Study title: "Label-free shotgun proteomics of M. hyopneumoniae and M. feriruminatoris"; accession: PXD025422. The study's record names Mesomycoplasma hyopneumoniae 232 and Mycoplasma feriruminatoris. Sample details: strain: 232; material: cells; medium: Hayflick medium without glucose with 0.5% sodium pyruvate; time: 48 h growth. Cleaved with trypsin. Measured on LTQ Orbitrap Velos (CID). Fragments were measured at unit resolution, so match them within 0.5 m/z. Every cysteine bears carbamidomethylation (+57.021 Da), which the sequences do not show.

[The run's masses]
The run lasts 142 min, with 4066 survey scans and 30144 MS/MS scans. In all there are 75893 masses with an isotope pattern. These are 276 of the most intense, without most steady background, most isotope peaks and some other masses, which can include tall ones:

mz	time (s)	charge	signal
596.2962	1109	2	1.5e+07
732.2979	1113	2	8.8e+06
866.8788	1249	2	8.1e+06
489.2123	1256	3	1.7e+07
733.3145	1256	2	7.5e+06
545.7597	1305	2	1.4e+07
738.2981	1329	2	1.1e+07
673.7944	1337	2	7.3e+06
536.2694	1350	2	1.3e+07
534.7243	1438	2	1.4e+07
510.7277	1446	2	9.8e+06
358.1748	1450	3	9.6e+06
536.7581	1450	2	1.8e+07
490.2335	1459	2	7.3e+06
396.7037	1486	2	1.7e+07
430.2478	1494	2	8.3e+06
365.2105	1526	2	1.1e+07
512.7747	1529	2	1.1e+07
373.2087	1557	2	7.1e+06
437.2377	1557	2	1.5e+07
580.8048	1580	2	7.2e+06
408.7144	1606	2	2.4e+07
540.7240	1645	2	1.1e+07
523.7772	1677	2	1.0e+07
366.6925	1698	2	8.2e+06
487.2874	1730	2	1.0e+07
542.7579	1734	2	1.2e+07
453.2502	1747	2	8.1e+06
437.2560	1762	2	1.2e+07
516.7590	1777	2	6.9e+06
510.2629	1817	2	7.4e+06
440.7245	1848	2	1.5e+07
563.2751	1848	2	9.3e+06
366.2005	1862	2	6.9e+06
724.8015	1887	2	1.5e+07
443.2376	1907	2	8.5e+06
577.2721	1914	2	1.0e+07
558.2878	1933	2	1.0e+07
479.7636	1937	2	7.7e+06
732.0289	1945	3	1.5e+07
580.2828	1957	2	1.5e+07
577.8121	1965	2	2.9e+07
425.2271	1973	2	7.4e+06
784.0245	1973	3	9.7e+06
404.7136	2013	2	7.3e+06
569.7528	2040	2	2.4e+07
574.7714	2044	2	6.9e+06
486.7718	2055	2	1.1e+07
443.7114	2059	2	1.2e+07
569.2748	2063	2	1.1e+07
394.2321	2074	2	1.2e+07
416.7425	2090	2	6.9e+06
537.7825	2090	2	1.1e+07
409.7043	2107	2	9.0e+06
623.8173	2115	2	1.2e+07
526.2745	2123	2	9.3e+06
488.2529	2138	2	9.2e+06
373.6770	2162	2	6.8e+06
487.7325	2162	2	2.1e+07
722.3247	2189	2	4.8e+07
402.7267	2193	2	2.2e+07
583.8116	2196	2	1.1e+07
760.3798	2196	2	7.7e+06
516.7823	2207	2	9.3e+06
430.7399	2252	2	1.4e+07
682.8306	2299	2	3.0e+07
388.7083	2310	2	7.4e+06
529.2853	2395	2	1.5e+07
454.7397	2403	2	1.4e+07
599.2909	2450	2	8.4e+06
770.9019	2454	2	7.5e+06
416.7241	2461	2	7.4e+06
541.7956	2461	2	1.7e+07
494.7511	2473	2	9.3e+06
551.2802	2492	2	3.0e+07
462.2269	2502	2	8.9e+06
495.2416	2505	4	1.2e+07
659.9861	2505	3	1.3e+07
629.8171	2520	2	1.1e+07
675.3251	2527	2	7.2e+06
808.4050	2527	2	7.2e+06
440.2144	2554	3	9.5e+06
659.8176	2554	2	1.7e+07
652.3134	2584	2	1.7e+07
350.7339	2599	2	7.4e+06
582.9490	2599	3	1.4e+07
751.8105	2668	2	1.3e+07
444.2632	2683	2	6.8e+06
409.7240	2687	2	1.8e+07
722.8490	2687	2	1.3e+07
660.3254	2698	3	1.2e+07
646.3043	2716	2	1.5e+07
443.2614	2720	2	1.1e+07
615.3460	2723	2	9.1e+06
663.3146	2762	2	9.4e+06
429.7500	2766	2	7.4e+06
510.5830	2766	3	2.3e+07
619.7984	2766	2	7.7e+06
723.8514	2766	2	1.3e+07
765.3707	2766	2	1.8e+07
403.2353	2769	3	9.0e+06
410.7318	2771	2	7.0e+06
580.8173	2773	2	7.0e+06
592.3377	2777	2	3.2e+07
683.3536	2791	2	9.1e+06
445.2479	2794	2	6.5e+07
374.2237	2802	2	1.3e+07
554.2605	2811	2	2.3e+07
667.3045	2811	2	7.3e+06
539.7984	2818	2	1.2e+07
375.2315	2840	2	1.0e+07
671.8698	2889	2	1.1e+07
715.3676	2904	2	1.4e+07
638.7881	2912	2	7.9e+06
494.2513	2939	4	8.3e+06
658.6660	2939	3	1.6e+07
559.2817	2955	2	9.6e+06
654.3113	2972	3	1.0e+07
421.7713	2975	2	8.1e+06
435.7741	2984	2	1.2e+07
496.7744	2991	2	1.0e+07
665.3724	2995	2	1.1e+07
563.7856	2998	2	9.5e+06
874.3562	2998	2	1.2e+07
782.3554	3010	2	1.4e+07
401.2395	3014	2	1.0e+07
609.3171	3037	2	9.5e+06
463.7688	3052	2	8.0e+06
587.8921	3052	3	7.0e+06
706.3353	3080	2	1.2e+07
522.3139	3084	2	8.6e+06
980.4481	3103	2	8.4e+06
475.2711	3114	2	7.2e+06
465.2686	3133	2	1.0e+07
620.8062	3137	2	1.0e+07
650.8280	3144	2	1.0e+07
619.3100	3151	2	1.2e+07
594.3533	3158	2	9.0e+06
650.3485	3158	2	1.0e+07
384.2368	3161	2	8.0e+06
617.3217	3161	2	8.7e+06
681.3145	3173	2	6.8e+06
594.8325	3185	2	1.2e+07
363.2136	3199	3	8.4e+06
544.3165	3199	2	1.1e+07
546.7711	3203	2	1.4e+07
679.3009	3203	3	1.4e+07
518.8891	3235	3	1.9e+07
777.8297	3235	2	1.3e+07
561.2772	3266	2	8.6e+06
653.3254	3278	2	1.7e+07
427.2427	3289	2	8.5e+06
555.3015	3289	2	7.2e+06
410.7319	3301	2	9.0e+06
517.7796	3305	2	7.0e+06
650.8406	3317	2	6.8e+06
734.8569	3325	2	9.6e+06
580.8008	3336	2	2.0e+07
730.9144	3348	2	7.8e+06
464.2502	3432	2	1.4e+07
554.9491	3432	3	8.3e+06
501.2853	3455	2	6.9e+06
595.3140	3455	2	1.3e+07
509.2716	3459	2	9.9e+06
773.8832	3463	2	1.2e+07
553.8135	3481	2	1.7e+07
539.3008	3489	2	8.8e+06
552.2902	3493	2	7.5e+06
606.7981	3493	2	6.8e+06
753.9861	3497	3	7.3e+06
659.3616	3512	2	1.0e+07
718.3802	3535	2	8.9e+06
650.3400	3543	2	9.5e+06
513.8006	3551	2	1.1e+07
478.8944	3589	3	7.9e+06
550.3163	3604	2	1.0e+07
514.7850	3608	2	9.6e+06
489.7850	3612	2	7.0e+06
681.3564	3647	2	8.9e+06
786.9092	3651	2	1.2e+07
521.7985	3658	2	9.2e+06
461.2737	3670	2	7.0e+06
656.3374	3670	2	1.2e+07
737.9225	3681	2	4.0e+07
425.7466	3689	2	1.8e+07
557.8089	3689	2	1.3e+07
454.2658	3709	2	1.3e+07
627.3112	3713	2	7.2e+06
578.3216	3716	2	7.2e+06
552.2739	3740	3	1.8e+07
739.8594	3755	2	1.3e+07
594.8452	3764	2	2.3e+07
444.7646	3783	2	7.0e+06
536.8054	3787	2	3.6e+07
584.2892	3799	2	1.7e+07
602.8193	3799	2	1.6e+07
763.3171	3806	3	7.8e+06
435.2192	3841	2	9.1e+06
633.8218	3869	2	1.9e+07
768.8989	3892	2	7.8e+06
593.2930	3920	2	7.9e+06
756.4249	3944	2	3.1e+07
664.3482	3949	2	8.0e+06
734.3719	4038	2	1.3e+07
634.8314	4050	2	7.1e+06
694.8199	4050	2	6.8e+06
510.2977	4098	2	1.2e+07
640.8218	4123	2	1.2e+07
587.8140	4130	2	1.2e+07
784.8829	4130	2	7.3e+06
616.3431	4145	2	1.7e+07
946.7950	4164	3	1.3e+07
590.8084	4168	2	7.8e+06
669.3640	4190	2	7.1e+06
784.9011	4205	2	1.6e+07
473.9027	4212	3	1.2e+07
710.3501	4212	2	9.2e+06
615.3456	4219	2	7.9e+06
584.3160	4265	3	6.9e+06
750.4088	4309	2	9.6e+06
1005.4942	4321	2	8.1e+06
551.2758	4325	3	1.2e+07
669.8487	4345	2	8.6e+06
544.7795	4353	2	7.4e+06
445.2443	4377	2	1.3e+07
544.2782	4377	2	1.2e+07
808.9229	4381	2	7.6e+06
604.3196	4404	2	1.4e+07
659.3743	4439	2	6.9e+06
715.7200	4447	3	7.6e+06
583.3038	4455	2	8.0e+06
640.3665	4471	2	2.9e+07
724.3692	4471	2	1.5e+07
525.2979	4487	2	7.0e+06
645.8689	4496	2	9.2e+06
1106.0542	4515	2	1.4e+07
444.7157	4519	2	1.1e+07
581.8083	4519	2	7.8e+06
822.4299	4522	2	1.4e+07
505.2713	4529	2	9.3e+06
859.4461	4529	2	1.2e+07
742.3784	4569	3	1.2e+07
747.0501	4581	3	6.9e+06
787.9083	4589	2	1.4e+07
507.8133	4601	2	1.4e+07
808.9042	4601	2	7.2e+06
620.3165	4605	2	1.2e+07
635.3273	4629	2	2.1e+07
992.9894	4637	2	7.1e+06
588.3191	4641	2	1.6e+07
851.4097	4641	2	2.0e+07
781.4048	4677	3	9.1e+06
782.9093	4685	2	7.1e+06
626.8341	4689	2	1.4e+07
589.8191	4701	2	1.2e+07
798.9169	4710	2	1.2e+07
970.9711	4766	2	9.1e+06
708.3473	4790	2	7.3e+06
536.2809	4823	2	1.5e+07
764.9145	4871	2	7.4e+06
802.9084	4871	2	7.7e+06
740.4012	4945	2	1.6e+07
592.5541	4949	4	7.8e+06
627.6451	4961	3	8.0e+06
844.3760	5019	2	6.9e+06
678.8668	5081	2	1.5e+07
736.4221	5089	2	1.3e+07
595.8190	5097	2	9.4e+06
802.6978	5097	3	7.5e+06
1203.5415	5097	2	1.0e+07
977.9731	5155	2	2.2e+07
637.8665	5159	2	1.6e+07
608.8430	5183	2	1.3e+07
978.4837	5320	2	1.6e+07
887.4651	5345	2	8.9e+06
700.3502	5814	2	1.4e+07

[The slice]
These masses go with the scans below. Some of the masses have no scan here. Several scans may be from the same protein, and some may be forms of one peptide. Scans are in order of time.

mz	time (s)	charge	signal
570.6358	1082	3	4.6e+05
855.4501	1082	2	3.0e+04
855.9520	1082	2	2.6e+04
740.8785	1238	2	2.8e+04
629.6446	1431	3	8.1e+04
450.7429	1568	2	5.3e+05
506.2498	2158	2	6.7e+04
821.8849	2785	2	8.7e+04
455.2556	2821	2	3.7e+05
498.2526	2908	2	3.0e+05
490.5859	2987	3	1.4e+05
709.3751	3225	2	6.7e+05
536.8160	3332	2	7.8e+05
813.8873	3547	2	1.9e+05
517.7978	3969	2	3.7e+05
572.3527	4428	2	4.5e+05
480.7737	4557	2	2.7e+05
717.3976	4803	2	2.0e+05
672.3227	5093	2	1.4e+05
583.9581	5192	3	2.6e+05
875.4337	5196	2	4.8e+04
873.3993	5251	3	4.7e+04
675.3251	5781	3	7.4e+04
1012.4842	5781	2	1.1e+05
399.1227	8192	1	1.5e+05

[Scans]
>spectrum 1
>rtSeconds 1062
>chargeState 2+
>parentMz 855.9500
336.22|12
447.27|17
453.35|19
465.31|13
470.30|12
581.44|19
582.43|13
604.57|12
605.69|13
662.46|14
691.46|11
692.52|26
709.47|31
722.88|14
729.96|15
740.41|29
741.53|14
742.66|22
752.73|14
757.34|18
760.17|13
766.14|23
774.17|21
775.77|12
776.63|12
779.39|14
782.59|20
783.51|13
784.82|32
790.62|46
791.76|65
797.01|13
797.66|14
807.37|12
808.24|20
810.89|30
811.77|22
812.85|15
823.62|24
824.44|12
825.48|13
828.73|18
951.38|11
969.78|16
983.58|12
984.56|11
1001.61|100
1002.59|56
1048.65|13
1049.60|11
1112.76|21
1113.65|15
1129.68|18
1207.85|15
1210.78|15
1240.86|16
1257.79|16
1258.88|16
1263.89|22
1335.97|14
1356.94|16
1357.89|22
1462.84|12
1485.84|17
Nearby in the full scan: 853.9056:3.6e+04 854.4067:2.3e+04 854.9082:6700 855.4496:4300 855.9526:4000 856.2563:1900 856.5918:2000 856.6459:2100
Annotation: 1001.61 y9, 791.76 y14++, 1002.59 y9 isotope, 790.62 y7, 709.47 b6, 692.52 b6-NH3, 782.59 b14++ or y14-H2O++, 453.35 b4, 581.44 b5, 1129.68 y10, 447.27 y4, 1257.79 y11, 662.46 y6, 1048.65 b9, 336.22 b3-H2O, 1462.84 b13, 983.58 y9-H2O, 1049.60 b9 isotope, 691.46 b6-H2O
Interpretation: KPQVQQPNQSQAQTK picked at isotope +1 [99%]
From: PDxFFG protein (mhp165, Q601N7, Mesomycoplasma hyopneumoniae)

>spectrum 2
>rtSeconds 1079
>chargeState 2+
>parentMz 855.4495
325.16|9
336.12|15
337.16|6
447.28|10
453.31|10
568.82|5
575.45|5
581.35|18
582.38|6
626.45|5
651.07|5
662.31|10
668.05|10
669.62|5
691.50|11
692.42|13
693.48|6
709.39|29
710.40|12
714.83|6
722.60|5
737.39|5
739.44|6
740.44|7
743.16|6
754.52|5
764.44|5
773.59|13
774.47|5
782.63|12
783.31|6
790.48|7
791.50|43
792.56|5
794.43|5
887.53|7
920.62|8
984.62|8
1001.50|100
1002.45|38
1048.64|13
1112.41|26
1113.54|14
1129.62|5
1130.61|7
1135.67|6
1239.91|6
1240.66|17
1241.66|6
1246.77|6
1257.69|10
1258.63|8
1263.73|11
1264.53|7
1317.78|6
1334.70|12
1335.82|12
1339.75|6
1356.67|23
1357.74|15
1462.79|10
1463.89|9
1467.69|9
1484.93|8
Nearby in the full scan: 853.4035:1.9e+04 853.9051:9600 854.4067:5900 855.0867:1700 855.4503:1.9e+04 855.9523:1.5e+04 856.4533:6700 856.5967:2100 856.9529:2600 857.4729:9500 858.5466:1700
Annotation: 1001.50 y9, 791.50 y14++, 1002.45 y9 isotope, 709.39 b6, 1356.67 y12, 581.35 b5, 1240.66 y11-NH3, 336.12 b3-H2O, 1357.74 y12 isotope, 1048.64 b9, 692.42 b6-NH3, 1334.70 b12, 1335.82 b12 isotope, 782.63 b14++ or y14-H2O++, 710.40 b6 isotope, 691.50 b6-H2O, 1263.73 b11, 453.31 b4, 662.31 y6, 668.05 b12++, 447.28 y4, 1257.69 y11, 1462.79 b13, 1467.69 y13-NH3, 1463.89 b13 isotope, 920.62 b8, 1258.63 y11 isotope, 790.48 y7, 887.53 y8-NH3, 1339.75 y12-NH3, 1241.66 y11-NH3 isotope, 1135.67 b10, 693.48 b6-NH3 isotope, 1246.77 b11-NH3, 1317.78 b12-NH3, 582.38 b5 isotope, 1129.62 y10, 575.45 y5
Interpretation: KPQVQQPNQSQAQTK [99%]
From: PDxFFG protein (mhp165, Q601N7, Mesomycoplasma hyopneumoniae)

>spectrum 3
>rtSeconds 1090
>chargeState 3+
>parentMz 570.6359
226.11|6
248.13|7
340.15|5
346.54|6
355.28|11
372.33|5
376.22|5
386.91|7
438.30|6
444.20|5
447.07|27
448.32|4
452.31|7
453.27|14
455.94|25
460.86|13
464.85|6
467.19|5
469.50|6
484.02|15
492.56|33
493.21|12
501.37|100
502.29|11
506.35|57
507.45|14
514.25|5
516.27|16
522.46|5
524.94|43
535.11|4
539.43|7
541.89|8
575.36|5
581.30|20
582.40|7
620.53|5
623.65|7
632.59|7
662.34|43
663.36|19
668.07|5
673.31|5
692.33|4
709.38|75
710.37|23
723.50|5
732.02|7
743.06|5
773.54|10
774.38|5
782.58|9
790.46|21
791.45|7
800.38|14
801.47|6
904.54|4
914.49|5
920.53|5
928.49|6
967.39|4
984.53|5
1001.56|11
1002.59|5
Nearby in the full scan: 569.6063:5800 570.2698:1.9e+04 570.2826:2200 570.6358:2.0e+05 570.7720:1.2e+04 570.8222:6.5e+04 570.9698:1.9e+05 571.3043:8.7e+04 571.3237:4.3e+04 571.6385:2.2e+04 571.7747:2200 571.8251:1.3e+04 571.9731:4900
The same neutral mass as scan 2, in a different charge state and at about the same time. The peaks in common include that scan's b4, b5, b6, b8, y5, y6, y7 and y9.
Annotation: 501.37 y9++, 709.38 b6, 524.94 b9++, 662.34 y6, 710.37 b6 isotope, 790.46 y7, 581.30 b5, 663.36 y6 isotope, 516.27 b9-NH3++ or b9-H2O++, 453.27 b4, 460.86 b8++, 355.28 b6++, 1001.56 y9, 773.54 b14-H2O++, 782.58 b14++ or y14-H2O++, 248.13 y2, 582.40 b5 isotope, 732.02 b13++, 226.11 b2, 376.22 y3, 575.36 y5, 920.53 b8, 1002.59 y9 isotope, 743.06 y13++, 692.33 b6-NH3, 904.54 y8
Interpretation: KPQVQQPNQSQAQTK [99%]
From: PDxFFG protein (mhp165, Q601N7, Mesomycoplasma hyopneumoniae)

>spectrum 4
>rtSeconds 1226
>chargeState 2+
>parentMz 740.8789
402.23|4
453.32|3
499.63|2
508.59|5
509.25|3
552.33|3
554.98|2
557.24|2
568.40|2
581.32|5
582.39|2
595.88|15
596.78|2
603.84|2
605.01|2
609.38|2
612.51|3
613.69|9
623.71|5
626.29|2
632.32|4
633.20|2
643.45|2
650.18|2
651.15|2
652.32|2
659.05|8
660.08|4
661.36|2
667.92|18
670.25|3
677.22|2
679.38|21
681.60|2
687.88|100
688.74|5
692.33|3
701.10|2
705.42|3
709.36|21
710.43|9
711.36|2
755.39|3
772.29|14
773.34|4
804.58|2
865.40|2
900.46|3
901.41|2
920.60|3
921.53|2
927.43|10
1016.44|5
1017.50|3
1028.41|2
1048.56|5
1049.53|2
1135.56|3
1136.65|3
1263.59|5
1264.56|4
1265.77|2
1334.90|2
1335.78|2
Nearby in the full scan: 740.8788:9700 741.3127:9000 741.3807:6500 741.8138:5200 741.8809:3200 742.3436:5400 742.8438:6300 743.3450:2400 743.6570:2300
Compared with scan 2, this peptide measures about 229.14 Da lighter. The peaks in common include scan 2's b4, b5, b6, b8, b9, b10, b11 and b12++. Moved by the same mass: that scan's y9 to 772.29 (y7 here), y10 to 900.46 (y8 here), y11 to 1028.41 (y9 here).
Annotation: 709.36 b6, 667.92 b12++, 772.29 y7, 710.43 b6 isotope, 659.05 b12-H2O++, 1263.59 b11, 1048.56 b9, 581.32 b5, 773.34 y7 isotope, 1264.56 b11 isotope, 900.46 y8, 920.60 b8, 755.39 y7-NH3, 692.33 b6-NH3, 1135.56 b10, 453.32 b4, 1136.65 b10 isotope, 582.39 b5 isotope, 1028.41 y9, 1049.53 b9 isotope, 921.53 b8 isotope, 901.41 y8 isotope
Interpretation: KPQVQQPNQSQAQ [99%]
From: PDxFFG protein (mhp165, Q601N7, Mesomycoplasma hyopneumoniae)

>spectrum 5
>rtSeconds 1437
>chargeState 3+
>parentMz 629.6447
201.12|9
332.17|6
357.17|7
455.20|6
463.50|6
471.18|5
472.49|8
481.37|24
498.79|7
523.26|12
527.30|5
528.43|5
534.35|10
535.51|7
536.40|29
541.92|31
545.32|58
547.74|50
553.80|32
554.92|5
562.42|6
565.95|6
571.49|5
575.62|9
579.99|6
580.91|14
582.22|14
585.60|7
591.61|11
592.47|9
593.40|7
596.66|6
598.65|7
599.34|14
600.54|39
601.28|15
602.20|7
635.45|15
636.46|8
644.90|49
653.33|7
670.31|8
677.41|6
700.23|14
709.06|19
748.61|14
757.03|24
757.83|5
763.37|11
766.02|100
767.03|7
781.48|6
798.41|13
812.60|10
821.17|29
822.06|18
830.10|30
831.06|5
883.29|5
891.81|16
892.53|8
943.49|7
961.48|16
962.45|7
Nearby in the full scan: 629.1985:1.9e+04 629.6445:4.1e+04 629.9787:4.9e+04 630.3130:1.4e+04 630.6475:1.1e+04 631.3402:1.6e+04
Annotation: 766.02 y14++, 545.32 y10++, 644.90 y12++, 600.54 y11-H2O++, 553.80 y15+++ or b10-H2O++, 830.10 y15++, 821.17 y15-H2O++, 536.40 y10-H2O++, 757.03 y14-H2O++, 481.37 y9++, 709.06 y13++, 961.48 y9, 635.45 y6, 599.34 b5, 582.22 b5-NH3, 798.41 b7, 763.37 y7, 591.61 y16+++, 534.35 y5, 201.12 a2, 670.31 b6, 472.49 y9-H2O++, 357.17 b3, 653.33 b6-NH3, 962.45 y9 isotope, 781.48 b7-NH3, 332.17 y3, 677.41 b12++, 471.18 b4
Interpretation: DLQNQAQKPTQTSDQGK [99%]
From: PDxFFG protein (mhp165, Q601N7, Mesomycoplasma hyopneumoniae)

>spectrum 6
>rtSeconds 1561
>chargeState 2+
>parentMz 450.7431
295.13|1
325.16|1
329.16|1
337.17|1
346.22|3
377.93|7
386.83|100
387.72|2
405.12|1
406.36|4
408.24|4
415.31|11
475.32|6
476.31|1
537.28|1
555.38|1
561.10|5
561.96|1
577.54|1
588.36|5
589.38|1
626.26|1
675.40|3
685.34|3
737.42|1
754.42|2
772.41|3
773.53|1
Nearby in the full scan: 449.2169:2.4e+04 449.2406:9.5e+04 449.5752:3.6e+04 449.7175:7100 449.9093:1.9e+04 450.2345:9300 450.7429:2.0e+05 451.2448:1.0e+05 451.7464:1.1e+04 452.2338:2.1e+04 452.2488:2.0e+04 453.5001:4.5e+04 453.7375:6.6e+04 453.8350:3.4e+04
Annotation: 386.83 y7++, 415.31 y8++, 475.32 y4, 588.36 y5, 406.36 y8-H2O++, 408.24 b5-H2O, 675.40 y6, 772.41 y7, 346.22 y3, 589.38 y5 isotope, 476.31 y4 isotope, 773.53 y7 isotope
Interpretation: AGPSLEAQK [99%]
From: PDxFFG protein (mhp165, Q601N7, Mesomycoplasma hyopneumoniae)

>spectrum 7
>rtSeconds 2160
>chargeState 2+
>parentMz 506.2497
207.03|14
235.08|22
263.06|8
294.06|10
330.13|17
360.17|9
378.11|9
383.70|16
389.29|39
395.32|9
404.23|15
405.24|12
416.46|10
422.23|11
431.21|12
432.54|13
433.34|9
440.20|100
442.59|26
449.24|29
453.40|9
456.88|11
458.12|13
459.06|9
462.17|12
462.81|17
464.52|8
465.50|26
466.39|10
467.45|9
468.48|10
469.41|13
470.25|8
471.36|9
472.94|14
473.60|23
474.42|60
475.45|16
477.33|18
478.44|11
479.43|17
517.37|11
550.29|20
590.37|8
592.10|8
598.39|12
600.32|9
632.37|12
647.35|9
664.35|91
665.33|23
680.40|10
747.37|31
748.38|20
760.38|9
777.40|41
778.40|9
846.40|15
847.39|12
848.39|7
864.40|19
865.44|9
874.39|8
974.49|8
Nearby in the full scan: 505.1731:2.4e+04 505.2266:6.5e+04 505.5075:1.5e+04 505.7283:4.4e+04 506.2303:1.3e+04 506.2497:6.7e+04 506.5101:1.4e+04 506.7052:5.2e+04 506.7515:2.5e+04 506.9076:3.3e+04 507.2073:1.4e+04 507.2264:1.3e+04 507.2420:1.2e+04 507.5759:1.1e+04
Annotation: 664.35 y5, 777.40 y6, 389.29 y6++, 665.33 y5 isotope, 235.08 b2, 550.29 y4, 864.40 y7, 330.13 b3-H2O, 404.23 y3-H2O, 846.40 y7-H2O, 207.03 a2, 462.17 b4, 422.23 y3, 294.06 y2, 760.38 y6-NH3, 778.40 y6 isotope, 590.37 b5
Interpretation: FSINQQM[Oxidation]K [99%]
From: PDxFFG protein (mhp165, Q601N7, Mesomycoplasma hyopneumoniae)

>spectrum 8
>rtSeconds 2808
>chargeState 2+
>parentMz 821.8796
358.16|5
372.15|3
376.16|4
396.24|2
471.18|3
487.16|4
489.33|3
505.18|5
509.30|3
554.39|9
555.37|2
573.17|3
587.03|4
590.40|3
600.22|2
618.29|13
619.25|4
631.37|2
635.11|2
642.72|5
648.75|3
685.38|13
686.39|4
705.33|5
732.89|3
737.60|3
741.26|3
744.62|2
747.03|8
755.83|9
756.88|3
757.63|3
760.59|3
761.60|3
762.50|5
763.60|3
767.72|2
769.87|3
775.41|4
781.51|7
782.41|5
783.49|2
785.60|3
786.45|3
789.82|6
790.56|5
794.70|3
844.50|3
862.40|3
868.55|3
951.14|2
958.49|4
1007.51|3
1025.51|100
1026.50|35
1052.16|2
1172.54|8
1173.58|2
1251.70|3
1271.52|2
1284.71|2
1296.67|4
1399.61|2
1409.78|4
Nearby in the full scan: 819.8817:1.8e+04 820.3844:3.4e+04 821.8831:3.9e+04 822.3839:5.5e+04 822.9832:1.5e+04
Annotation: 1025.51 y9, 1026.50 y9 isotope, 685.38 y6, 618.29 b5, 1172.54 y10, 358.16 b3, 686.39 y6 isotope, 958.49 b8, 619.25 b5 isotope, 844.50 b7, 471.18 b4, 1007.51 y9-H2O, 372.15 y3, 1173.58 y10 isotope, 1271.52 b11, 600.22 b5-H2O, 1399.61 b12
Interpretation: LEDLM[Oxidation]PENPSEQPK [90%]
From: PDxFFG protein (mhp165, Q601N7, Mesomycoplasma hyopneumoniae)

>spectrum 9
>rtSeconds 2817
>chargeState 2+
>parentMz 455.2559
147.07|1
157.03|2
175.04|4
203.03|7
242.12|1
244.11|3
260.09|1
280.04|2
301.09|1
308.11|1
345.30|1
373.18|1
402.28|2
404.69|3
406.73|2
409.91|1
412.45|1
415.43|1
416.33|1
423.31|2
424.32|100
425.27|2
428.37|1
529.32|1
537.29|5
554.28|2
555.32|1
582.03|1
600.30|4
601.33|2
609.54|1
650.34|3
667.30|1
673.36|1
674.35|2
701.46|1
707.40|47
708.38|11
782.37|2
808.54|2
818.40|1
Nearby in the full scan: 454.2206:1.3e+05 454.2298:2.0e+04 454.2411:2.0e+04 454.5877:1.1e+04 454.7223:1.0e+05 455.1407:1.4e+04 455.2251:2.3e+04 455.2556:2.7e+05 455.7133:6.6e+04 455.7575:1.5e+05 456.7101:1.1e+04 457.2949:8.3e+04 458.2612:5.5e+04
Annotation: 707.40 y6, 708.38 y6 isotope, 203.03 b2, 537.29 y4, 175.04 a2, 404.69 y7++
Interpretation: TTGINYLK [99%]
From: PDxFFG protein (mhp165, Q601N7, Mesomycoplasma hyopneumoniae)

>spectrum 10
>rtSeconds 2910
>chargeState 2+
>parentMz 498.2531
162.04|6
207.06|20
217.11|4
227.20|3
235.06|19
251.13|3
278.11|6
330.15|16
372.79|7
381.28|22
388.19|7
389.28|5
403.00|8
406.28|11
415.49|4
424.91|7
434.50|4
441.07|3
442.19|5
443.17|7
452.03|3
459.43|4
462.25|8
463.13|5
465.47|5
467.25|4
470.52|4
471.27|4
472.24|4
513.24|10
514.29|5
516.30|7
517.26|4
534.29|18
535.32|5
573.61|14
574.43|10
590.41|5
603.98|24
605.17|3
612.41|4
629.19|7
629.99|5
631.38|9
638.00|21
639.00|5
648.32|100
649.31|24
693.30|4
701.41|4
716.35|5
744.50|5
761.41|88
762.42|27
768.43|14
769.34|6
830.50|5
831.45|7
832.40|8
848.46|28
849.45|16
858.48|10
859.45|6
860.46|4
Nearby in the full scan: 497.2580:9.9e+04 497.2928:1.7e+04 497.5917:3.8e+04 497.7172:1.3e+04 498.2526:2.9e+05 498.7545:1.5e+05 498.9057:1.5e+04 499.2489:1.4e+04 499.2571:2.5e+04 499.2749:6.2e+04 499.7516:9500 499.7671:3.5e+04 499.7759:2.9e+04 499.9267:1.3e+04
Relative to scan 7, this peptide measures about 15.99 Da lighter. Shared peaks include that scan's b2, b4 and b5. Moved by the same mass: scan 7's y2 to 278.11, y3 to 406.28, y4 to 534.29, y5 to 648.32, y6 to 761.41.
Annotation: 648.32 y5, 761.41 y6, 848.46 y7, 762.42 y6 isotope, 649.31 y5 isotope, 381.28 y6++, 207.06 a2, 235.06 b2, 534.29 y4, 330.15 b3-H2O, 849.45 b7, 406.28 y3, 631.38 y5-NH3, 832.40 b7-NH3, 462.25 b4, 516.30 y4-H2O, 388.19 y3-H2O, 278.11 y2, 535.32 y4 isotope, 590.41 b5, 830.50 y7-H2O, 701.41 b6-NH3, 217.11 b2-H2O
Interpretation: FSINQQMK [99%]
From: PDxFFG protein (mhp165, Q601N7, Mesomycoplasma hyopneumoniae)

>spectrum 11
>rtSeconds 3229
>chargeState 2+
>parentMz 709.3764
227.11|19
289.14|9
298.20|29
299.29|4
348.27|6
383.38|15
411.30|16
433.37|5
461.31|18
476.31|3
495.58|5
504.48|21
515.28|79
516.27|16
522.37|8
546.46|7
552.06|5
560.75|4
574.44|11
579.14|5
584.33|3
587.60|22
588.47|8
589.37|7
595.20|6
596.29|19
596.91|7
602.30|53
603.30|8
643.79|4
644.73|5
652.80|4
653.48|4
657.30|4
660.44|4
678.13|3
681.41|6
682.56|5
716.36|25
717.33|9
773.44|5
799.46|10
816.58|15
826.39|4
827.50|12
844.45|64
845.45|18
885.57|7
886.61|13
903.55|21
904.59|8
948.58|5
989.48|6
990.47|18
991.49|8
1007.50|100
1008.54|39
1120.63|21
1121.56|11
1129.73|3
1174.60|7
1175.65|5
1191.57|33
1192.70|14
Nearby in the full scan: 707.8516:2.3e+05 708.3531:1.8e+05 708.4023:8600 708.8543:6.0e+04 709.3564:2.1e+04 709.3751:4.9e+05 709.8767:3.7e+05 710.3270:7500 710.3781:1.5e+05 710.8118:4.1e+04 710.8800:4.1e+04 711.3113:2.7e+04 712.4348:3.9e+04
Annotation: 1007.50 y8, 515.28 y4, 844.45 y7, 602.30 y5, 1008.54 y8 isotope, 1191.57 y10, 298.20 b3, 716.36 y6, 903.55 b8, 504.48 y8++, 1120.63 y9, 596.29 y10++, 227.11 b2, 990.47 y8-NH3, 845.45 y7 isotope, 516.27 y4 isotope, 411.30 b4, 816.58 b7, 383.38 a4, 1192.70 y10 isotope, 1121.56 y9 isotope, 574.44 b5, 799.46 b7-NH3, 289.14 y2, 717.33 y6 isotope, 991.49 y8-NH3 isotope, 904.59 b8 isotope, 603.30 y5 isotope, 1174.60 y10-NH3, 546.46 a5, 885.57 b8-H2O, 989.48 y8-H2O, 1175.65 y10-NH3 isotope, 652.80 y11++, 560.75 y9++, 826.39 y7-H2O, 584.33 y5-H2O, 1129.73 b10
Interpretation: IIAIYQNSPENR [99%]
From: PDxFFG protein (mhp165, Q601N7, Mesomycoplasma hyopneumoniae)

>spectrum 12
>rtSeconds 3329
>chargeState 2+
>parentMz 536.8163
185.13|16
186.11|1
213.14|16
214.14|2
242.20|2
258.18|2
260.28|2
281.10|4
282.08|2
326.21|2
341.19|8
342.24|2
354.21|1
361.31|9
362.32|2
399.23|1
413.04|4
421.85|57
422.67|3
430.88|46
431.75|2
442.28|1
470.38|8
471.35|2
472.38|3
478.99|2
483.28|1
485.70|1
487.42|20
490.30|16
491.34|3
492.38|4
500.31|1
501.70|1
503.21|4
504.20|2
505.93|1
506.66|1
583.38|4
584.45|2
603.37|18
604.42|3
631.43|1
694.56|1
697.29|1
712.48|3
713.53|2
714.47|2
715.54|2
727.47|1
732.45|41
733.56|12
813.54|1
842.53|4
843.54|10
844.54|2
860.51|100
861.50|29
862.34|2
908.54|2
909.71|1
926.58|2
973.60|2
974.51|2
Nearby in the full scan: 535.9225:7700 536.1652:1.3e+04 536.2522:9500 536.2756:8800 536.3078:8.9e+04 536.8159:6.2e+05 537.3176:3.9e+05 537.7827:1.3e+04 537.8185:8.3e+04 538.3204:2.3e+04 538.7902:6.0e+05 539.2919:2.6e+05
Annotation: 860.51 y7, 421.85 y7-H2O++, 430.88 y7++, 732.45 y6, 861.50 y7 isotope, 487.42 y8++, 603.37 y5, 490.30 y4, 185.13 a2, 213.14 b2, 733.56 y6 isotope, 843.54 y7-NH3, 361.31 y3, 341.19 b3, 470.38 b4, 583.38 b5, 842.53 y7-H2O, 604.42 y5 isotope, 712.48 b6, 472.38 y4-H2O, 491.34 y4 isotope, 844.54 y7-NH3 isotope, 242.20 y2-H2O, 908.54 b8-H2O, 714.47 y6-H2O, 471.35 b4 isotope, 713.53 b6 isotope, 584.45 b5 isotope, 362.32 y3 isotope, 909.71 b8-H2O isotope
Interpretation: VIQEIETLK [99%]
From: PDxFFG protein (mhp165, Q601N7, Mesomycoplasma hyopneumoniae)

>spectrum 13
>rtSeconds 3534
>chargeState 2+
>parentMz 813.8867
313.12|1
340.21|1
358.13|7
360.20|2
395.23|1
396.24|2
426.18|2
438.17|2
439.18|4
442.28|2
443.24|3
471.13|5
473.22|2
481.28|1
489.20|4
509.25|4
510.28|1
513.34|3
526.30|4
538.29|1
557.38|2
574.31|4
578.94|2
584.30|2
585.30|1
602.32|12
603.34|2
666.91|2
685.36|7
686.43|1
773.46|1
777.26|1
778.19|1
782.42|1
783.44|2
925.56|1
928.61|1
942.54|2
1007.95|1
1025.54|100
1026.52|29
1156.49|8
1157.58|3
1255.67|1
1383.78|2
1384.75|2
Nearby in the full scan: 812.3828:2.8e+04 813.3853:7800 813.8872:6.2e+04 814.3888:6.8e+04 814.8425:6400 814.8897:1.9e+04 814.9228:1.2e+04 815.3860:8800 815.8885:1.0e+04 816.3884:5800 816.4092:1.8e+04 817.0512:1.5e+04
Compared with scan 8, the neutral mass is about 15.99 Da lighter. Recurring here: scan 8's b3, b4, y6 and y9. Shifted by that mass: that scan's b5 to 602.32, y10 to 1156.49.
Annotation: 1025.54 y9, 1026.52 y9 isotope, 602.32 b5, 1156.49 y10, 358.13 b3, 685.36 y6, 471.13 b4, 574.31 a5, 1157.58 y10 isotope, 443.24 a4, 513.34 y9++, 584.30 b5-H2O, 603.34 b5 isotope, 686.43 y6 isotope
Interpretation: LEDLMPENPSEQPK [99%]
From: PDxFFG protein (mhp165, Q601N7, Mesomycoplasma hyopneumoniae)

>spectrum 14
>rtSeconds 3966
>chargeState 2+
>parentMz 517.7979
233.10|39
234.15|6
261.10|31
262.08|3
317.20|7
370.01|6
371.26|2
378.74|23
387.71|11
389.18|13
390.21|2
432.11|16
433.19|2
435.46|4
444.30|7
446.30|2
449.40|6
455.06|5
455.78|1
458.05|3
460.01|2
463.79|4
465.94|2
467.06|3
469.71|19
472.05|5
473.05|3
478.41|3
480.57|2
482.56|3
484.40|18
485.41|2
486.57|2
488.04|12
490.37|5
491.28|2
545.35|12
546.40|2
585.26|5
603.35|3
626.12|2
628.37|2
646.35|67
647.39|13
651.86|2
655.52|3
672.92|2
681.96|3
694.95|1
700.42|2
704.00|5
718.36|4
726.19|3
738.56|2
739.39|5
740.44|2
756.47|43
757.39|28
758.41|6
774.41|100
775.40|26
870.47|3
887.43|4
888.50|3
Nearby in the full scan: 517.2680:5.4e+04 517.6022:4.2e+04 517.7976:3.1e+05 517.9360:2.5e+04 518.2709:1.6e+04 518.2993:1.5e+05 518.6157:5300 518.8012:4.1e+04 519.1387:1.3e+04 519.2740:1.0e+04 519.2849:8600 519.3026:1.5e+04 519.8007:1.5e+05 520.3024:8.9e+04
Annotation: 774.41 y7, 646.35 y6, 233.10 a2, 261.10 b2, 775.40 b7, 378.74 y7-H2O++, 432.11 y4, 647.39 y6 isotope, 389.18 b3, 545.35 y5, 387.71 y7++, 317.20 y3, 444.30 y8++, 490.37 b4, 585.26 b5-H2O, 887.43 y8, 718.36 b6, 888.50 b8, 603.35 b5, 628.37 y6-H2O, 546.40 y5 isotope, 491.28 b4 isotope, 433.19 y4 isotope, 390.21 b3 isotope
Interpretation: FLQTIDGLK [99%]
From: PDxFFG protein (mhp165, Q601N7, Mesomycoplasma hyopneumoniae)

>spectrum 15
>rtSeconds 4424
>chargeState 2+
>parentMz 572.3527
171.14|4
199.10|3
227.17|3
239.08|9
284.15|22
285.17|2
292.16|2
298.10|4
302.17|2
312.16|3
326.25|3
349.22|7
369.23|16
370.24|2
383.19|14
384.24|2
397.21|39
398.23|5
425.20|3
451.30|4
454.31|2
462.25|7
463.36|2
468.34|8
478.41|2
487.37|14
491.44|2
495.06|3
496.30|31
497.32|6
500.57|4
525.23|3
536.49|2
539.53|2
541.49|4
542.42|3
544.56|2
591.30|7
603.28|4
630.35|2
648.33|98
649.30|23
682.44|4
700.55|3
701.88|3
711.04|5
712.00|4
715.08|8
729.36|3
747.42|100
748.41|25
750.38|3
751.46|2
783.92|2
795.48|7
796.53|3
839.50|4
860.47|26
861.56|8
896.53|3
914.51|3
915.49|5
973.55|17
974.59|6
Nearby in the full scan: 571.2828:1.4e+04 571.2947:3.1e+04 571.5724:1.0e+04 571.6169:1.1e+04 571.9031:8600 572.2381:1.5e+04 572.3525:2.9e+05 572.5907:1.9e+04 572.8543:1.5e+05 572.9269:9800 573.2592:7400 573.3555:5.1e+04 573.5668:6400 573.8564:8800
Annotation: 747.42 y7, 648.33 y6, 397.21 b4, 496.30 b5, 860.47 y8, 748.41 y7 isotope, 649.30 y6 isotope, 284.15 b3, 973.55 y9, 369.23 a4, 487.37 y9++, 861.56 y8 isotope, 468.34 a5, 591.30 y5, 795.48 b8, 462.25 y4, 349.22 y3, 497.32 b5 isotope, 974.59 y9 isotope, 398.23 b4 isotope, 171.14 b2, 682.44 b7, 796.53 b8 isotope, 729.36 y7-H2O, 896.53 b9, 463.36 y4 isotope, 630.35 y6-H2O
Interpretation: VALIVGELTTK [99%]
From: PDxFFG protein (mhp165, Q601N7, Mesomycoplasma hyopneumoniae)

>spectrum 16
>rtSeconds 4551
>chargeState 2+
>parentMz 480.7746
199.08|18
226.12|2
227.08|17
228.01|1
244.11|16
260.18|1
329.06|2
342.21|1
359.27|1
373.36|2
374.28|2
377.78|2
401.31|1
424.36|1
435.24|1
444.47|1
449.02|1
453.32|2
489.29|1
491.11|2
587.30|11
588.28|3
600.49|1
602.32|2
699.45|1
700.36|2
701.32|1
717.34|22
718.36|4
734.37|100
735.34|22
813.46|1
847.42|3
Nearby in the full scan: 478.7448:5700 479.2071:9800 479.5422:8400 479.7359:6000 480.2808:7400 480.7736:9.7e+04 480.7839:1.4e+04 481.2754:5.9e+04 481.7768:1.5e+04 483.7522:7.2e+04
Annotation: 734.37 y6, 735.34 y6 isotope, 717.34 b6, 199.08 a2, 227.08 b2 or y2-NH3, 244.11 y2, 587.30 y5, 718.36 b6 isotope, 847.42 y7, 588.28 y5 isotope, 226.12 y2-H2O, 602.32 b5
Interpretation: IIFDLDPK [99%]
From: PDxFFG protein (mhp165, Q601N7, Mesomycoplasma hyopneumoniae)

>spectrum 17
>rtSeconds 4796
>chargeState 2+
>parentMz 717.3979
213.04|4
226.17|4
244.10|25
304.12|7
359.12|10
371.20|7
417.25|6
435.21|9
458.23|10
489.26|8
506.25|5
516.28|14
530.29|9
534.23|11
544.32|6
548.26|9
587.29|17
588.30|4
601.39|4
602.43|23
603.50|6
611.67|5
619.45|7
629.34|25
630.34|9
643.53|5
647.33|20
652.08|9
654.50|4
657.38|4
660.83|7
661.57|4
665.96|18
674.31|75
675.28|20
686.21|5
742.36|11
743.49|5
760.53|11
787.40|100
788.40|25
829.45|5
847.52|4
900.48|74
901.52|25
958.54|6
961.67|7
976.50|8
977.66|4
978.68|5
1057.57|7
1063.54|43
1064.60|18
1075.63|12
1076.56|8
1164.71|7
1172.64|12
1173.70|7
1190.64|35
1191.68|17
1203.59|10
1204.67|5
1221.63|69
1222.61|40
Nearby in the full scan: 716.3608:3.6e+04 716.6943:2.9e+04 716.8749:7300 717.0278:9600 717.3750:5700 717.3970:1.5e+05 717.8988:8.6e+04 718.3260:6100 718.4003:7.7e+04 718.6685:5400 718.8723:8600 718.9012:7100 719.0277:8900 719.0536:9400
Annotation: 787.40 y7, 674.31 y6, 900.48 y8, 1221.63 y11, 1063.54 y9, 1222.61 y11 isotope, 1190.64 b11, 788.40 y7 isotope, 244.10 y2, 629.34 b6-H2O, 901.52 y8 isotope, 602.43 y11-H2O++, 675.28 y6 isotope, 647.33 b6, 1064.60 y9 isotope, 1191.68 b11 isotope, 587.29 y5, 516.28 b5-H2O, 1075.63 b10, 1172.64 b11-H2O, 534.23 b5, 742.36 b7-H2O, 760.53 b7, 1203.59 y11-H2O, 359.12 y3, 458.23 y4, 652.08 y12-H2O++, 630.34 b6-H2O isotope, 1076.56 b10 isotope, 976.50 b9, 1164.71 y10, 619.45 a6, 1173.70 b11-H2O isotope, 1057.57 b10-H2O, 371.20 b4, 660.83 y12++, 958.54 b9-H2O, 506.25 a5, 743.49 b7-H2O isotope, 829.45 b8-H2O, 657.38 y6-NH3, 213.04 b2, 847.52 b8, 588.30 y5 isotope, 977.66 b9 isotope, 226.17 y2-H2O
Interpretation: LVGTYIISEVDPK [99%]
From: PDxFFG protein (mhp165, Q601N7, Mesomycoplasma hyopneumoniae)

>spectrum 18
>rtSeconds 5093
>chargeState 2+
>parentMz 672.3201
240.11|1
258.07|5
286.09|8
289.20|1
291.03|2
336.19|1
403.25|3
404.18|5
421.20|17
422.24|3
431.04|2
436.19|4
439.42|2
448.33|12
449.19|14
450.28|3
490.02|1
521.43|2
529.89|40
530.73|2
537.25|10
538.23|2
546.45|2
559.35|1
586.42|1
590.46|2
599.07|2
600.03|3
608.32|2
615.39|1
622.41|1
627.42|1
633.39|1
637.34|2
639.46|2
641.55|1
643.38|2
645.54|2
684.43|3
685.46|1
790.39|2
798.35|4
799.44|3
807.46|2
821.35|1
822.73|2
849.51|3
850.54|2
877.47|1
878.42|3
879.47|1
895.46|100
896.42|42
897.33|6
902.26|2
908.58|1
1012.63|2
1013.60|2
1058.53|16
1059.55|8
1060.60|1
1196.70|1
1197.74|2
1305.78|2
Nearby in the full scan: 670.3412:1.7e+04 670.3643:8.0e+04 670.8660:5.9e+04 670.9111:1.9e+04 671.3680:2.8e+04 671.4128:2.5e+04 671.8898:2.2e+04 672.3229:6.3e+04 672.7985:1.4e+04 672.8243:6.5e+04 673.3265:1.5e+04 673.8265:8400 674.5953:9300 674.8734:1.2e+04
Annotation: 895.46 y7, 896.42 y7 isotope, 529.89 y8++, 421.20 a4, 1058.53 y8, 449.19 b4, 448.33 y7++, 537.25 y4, 286.09 b3, 1059.55 y8 isotope, 258.07 a3, 798.35 y6, 436.19 y3, 684.43 y5, 450.28 b4 isotope, 878.42 y7-NH3, 538.23 y4 isotope, 807.46 b7, 643.38 b6-NH3, 879.47 y7-NH3 isotope, 685.46 y5 isotope, 289.20 y2
Interpretation: N[Deamidated]GIYPNFTFNR [95%]
From: PDxFFG protein (mhp165, Q601N7, Mesomycoplasma hyopneumoniae)

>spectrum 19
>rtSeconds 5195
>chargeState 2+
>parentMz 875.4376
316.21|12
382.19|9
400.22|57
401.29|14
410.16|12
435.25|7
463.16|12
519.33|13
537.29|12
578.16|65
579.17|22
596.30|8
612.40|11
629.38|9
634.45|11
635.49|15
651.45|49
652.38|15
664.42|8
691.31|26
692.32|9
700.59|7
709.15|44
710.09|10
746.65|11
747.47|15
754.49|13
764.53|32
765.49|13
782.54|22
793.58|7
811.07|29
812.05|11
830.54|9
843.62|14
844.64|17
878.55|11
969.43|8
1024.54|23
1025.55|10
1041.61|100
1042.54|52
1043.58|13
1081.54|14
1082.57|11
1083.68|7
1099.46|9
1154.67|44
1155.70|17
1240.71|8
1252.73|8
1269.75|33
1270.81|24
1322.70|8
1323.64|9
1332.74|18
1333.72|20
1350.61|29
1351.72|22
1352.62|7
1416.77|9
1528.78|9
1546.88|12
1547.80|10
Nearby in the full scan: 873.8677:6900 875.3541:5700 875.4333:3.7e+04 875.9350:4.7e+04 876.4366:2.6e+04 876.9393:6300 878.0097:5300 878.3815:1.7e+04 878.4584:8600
Annotation: 1041.61 y9, 578.16 y10++ or b5-H2O, 400.22 y4, 1042.54 y9 isotope, 651.45 y6, 1154.67 y10, 709.15 y12++ or b6, 1269.75 y11, 764.53 y7, 811.07 y14++, 1350.61 b11, 691.31 b6-H2O, 1270.81 y11 isotope, 1024.54 y9-NH3, 782.54 y13++, 1351.72 b11 isotope, 1333.72 b11-NH3, 1332.74 b11-H2O, 1155.70 y10 isotope, 652.38 y6 isotope, 635.49 y11++, 747.47 y7-NH3, 1081.54 b9-H2O, 401.29 y4 isotope, 519.33 y5-H2O, 765.49 y7 isotope, 1546.88 b13 or y13-NH3, 537.29 y5, 316.21 b3-H2O, 463.16 b4-H2O, 634.45 y6-NH3, 878.55 y8, 1025.55 y9-NH3 isotope, 692.32 b6-H2O isotope, 1416.77 y12, 1528.78 b13-H2O, 1099.46 b9, 596.30 b5, 1252.73 y11-NH3, 1322.70 a11, 969.43 b8-NH3, 793.58 b14-H2O++
Interpretation: EGFFDLYNINHPVGK [99%]
From: PDxFFG protein (mhp165, Q601N7, Mesomycoplasma hyopneumoniae)

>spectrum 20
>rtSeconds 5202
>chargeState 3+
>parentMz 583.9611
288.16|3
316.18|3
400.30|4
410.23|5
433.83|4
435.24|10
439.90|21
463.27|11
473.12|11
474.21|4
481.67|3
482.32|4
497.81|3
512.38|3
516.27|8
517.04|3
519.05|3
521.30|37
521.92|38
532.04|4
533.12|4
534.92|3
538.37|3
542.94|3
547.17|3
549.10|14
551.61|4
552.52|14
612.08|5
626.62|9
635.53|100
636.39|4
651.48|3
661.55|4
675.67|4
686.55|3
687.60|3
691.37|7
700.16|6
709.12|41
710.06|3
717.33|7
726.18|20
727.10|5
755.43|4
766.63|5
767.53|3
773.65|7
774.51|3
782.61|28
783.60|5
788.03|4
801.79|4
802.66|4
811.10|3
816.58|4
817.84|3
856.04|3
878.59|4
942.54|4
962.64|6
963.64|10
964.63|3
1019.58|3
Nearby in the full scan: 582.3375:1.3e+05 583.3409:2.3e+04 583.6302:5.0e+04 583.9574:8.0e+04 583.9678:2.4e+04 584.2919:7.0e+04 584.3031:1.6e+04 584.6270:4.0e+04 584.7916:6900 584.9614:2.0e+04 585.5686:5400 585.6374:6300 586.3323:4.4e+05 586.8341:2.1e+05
Same neutral mass as scan 19, at another charge and at about the same time. Shared peaks include scan 19's y4, y6, y8, y11++, y13++ and y14++.
Annotation: 635.53 y11++, 709.12 y12++ or b6, 521.30 y9++, 782.61 y13++, 439.90 y8++, 473.12 y12+++, 463.27 b4-H2O, 626.62 y11-H2O++, 400.30 y4, 878.59 y8, 651.48 y6, 811.10 y14++
Interpretation: EGFFDLYNINHPVGK [95%]
From: PDxFFG protein (mhp165, Q601N7, Mesomycoplasma hyopneumoniae)

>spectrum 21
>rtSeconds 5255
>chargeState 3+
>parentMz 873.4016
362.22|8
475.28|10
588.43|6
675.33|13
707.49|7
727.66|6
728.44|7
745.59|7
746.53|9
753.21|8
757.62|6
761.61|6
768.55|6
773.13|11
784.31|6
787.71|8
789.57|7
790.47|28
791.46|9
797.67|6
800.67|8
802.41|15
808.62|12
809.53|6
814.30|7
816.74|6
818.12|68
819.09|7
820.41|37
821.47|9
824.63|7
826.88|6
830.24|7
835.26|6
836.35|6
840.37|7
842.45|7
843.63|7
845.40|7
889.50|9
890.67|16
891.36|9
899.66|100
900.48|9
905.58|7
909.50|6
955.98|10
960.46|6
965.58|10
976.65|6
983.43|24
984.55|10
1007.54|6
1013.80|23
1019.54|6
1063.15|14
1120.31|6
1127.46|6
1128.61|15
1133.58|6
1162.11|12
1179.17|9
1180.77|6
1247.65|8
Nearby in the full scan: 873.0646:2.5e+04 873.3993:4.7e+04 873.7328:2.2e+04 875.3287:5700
Annotation: 899.66 y16++, 818.12 y15++, 820.41 b7, 790.47 y7, 983.43 b8, 1013.80 y18++, 1128.61 b20++, 802.41 b7-H2O, 1063.15 y19++ or b19-H2O++, 675.33 y6, 1162.11 y21-H2O++, 984.55 b8 isotope, 955.98 y17++, 475.28 y4, 791.46 y7 isotope, 1179.17 b21++, 889.50 y8, 821.47 b7 isotope, 362.22 y3, 1247.65 y11, 789.57 y14++, 588.43 y5, 1127.46 b10, 1133.58 y10
Interpretation: FESEVDIYGSNENDEVDSLLTNK picked at isotope +1 [99%]
From: PDxFFG protein (mhp165, Q601N7, Mesomycoplasma hyopneumoniae)

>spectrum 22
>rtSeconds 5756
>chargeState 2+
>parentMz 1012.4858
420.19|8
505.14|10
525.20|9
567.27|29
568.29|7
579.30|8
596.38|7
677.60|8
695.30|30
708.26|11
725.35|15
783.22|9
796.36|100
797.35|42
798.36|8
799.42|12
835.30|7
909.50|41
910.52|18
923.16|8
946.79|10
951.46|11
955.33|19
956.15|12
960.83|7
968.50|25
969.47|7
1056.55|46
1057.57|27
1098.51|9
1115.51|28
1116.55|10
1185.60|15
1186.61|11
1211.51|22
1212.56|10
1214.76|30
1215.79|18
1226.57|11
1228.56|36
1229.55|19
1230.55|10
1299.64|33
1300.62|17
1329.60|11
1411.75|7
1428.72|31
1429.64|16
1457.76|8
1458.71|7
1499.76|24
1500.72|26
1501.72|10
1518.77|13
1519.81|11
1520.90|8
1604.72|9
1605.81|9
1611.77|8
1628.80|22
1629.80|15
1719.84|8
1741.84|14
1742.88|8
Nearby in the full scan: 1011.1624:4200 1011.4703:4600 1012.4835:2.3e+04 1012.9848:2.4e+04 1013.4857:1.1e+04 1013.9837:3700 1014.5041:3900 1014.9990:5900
Annotation: 796.36 y7, 1056.55 y9, 797.35 y7 isotope, 909.50 y8, 1228.56 b11, 1299.64 y11, 1428.72 y12, 695.30 y6, 567.27 y5, 1115.51 b10, 1057.57 y9 isotope, 1500.72 y13 isotope, 968.50 b9, 1499.76 y13, 1211.51 b11-NH3, 1628.80 y14, 1229.55 b11 isotope, 910.52 y8 isotope, 1300.62 y11 isotope, 1429.64 y12 isotope, 1629.80 y14 isotope, 1185.60 y10, 725.35 b7, 1741.84 y15, 708.26 b7-NH3, 1186.61 y10 isotope, 951.46 b9-NH3, 1329.60 b12, 1212.56 b11-NH3 isotope, 1116.55 b10 isotope, 1604.72 b14, 525.20 b5, 1098.51 b10-NH3, 1605.81 b14 isotope, 1457.76 b13, 1719.84 b15, 420.19 y4, 1742.88 y15 isotope, 579.30 b6-NH3, 1611.77 y14-NH3, 969.47 b9 isotope, 1458.71 b13 isotope, 596.38 b6, 1411.75 y12-NH3
Interpretation: NPALEAENEFITQFDASK [99%]
From: PDxFFG protein (mhp165, Q601N7, Mesomycoplasma hyopneumoniae)

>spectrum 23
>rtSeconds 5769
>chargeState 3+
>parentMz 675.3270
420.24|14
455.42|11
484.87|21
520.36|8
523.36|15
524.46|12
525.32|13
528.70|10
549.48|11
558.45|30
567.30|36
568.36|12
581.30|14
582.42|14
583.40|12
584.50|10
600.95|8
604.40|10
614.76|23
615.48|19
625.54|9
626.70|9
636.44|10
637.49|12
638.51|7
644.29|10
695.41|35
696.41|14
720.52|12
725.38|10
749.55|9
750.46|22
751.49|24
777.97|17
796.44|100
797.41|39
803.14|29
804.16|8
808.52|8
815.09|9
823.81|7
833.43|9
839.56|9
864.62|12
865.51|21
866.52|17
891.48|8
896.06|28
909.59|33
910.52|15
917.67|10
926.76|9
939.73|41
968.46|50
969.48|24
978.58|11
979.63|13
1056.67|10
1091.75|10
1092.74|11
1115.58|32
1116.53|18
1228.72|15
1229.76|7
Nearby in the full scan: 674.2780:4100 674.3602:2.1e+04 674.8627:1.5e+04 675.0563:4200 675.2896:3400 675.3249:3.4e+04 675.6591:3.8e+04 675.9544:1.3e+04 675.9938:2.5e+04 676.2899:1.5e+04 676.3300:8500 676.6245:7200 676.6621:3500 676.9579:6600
Same neutral mass as scan 22, at another charge and at about the same time. The peaks in common include scan 22's b10, b11, y4, y5, y6, y7, y8 and y9.
Annotation: 796.44 y7, 968.46 b9, 939.73 b17++, 797.41 y7 isotope, 567.30 y5, 695.41 y6, 909.59 y8, 1115.58 b10, 558.45 b10++, 803.14 b14++, 896.06 b16++, 969.48 b9 isotope, 614.76 b11++, 750.46 y13++, 484.87 b9++, 1116.53 b10 isotope, 910.52 y8 isotope, 1228.72 b11, 696.41 y6 isotope, 420.24 y4, 525.32 b5, 720.52 b13-H2O++, 568.36 y5 isotope, 455.42 y8++, 1056.67 y9, 725.38 b7, 815.09 y14++, 839.56 b8, 891.48 y8-H2O, 1229.76 b11 isotope
Interpretation: NPALEAENEFITQFDASK [99%]
From: PDxFFG protein (mhp165, Q601N7, Mesomycoplasma hyopneumoniae)

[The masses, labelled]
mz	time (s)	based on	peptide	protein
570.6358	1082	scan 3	KPQVQQPNQSQAQTK	mhp165
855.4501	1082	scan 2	KPQVQQPNQSQAQTK	mhp165
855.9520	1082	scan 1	KPQVQQPNQSQAQTK picked at isotope +1	mhp165
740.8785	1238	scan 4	KPQVQQPNQSQAQ	mhp165
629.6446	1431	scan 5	DLQNQAQKPTQTSDQGK	mhp165
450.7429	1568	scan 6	AGPSLEAQK	mhp165
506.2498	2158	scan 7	FSINQQM[Oxidation]K	mhp165
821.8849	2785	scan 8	LEDLM[Oxidation]PENPSEQPK	mhp165
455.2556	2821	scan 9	TTGINYLK	mhp165
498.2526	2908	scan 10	FSINQQMK	mhp165
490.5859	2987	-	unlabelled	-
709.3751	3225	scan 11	IIAIYQNSPENR	mhp165
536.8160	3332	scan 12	VIQEIETLK	mhp165
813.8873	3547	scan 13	LEDLMPENPSEQPK	mhp165
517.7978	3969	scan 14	FLQTIDGLK	mhp165
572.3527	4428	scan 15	VALIVGELTTK	mhp165
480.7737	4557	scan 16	IIFDLDPK	mhp165
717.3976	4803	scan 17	LVGTYIISEVDPK	mhp165
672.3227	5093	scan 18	N[Deamidated]GIYPNFTFNR	mhp165
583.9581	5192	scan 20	EGFFDLYNINHPVGK	mhp165
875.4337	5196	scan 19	EGFFDLYNINHPVGK	mhp165
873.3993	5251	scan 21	FESEVDIYGSNENDEVDSLLTNK picked at isotope +1	mhp165
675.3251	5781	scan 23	NPALEAENEFITQFDASK	mhp165
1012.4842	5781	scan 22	NPALEAENEFITQFDASK	mhp165
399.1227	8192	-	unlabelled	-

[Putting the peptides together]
- Scans 1, 2, 3, 4, 5, 6, 7, 8, 9, 10, 11, 12, 13, 14, 15, 16, 17, 18, 19, 20, 21, 22 and 23: 17 peptides of PDxFFG protein (mhp165, Q601N7, Mesomycoplasma hyopneumoniae). These scans cover residues 377-422, 426-433, 437-447, 458-484, 493-510, 543-550, 578-586, 619-631, 668-675, 739-758, 762-784 and 788-796 of its 2047 residues.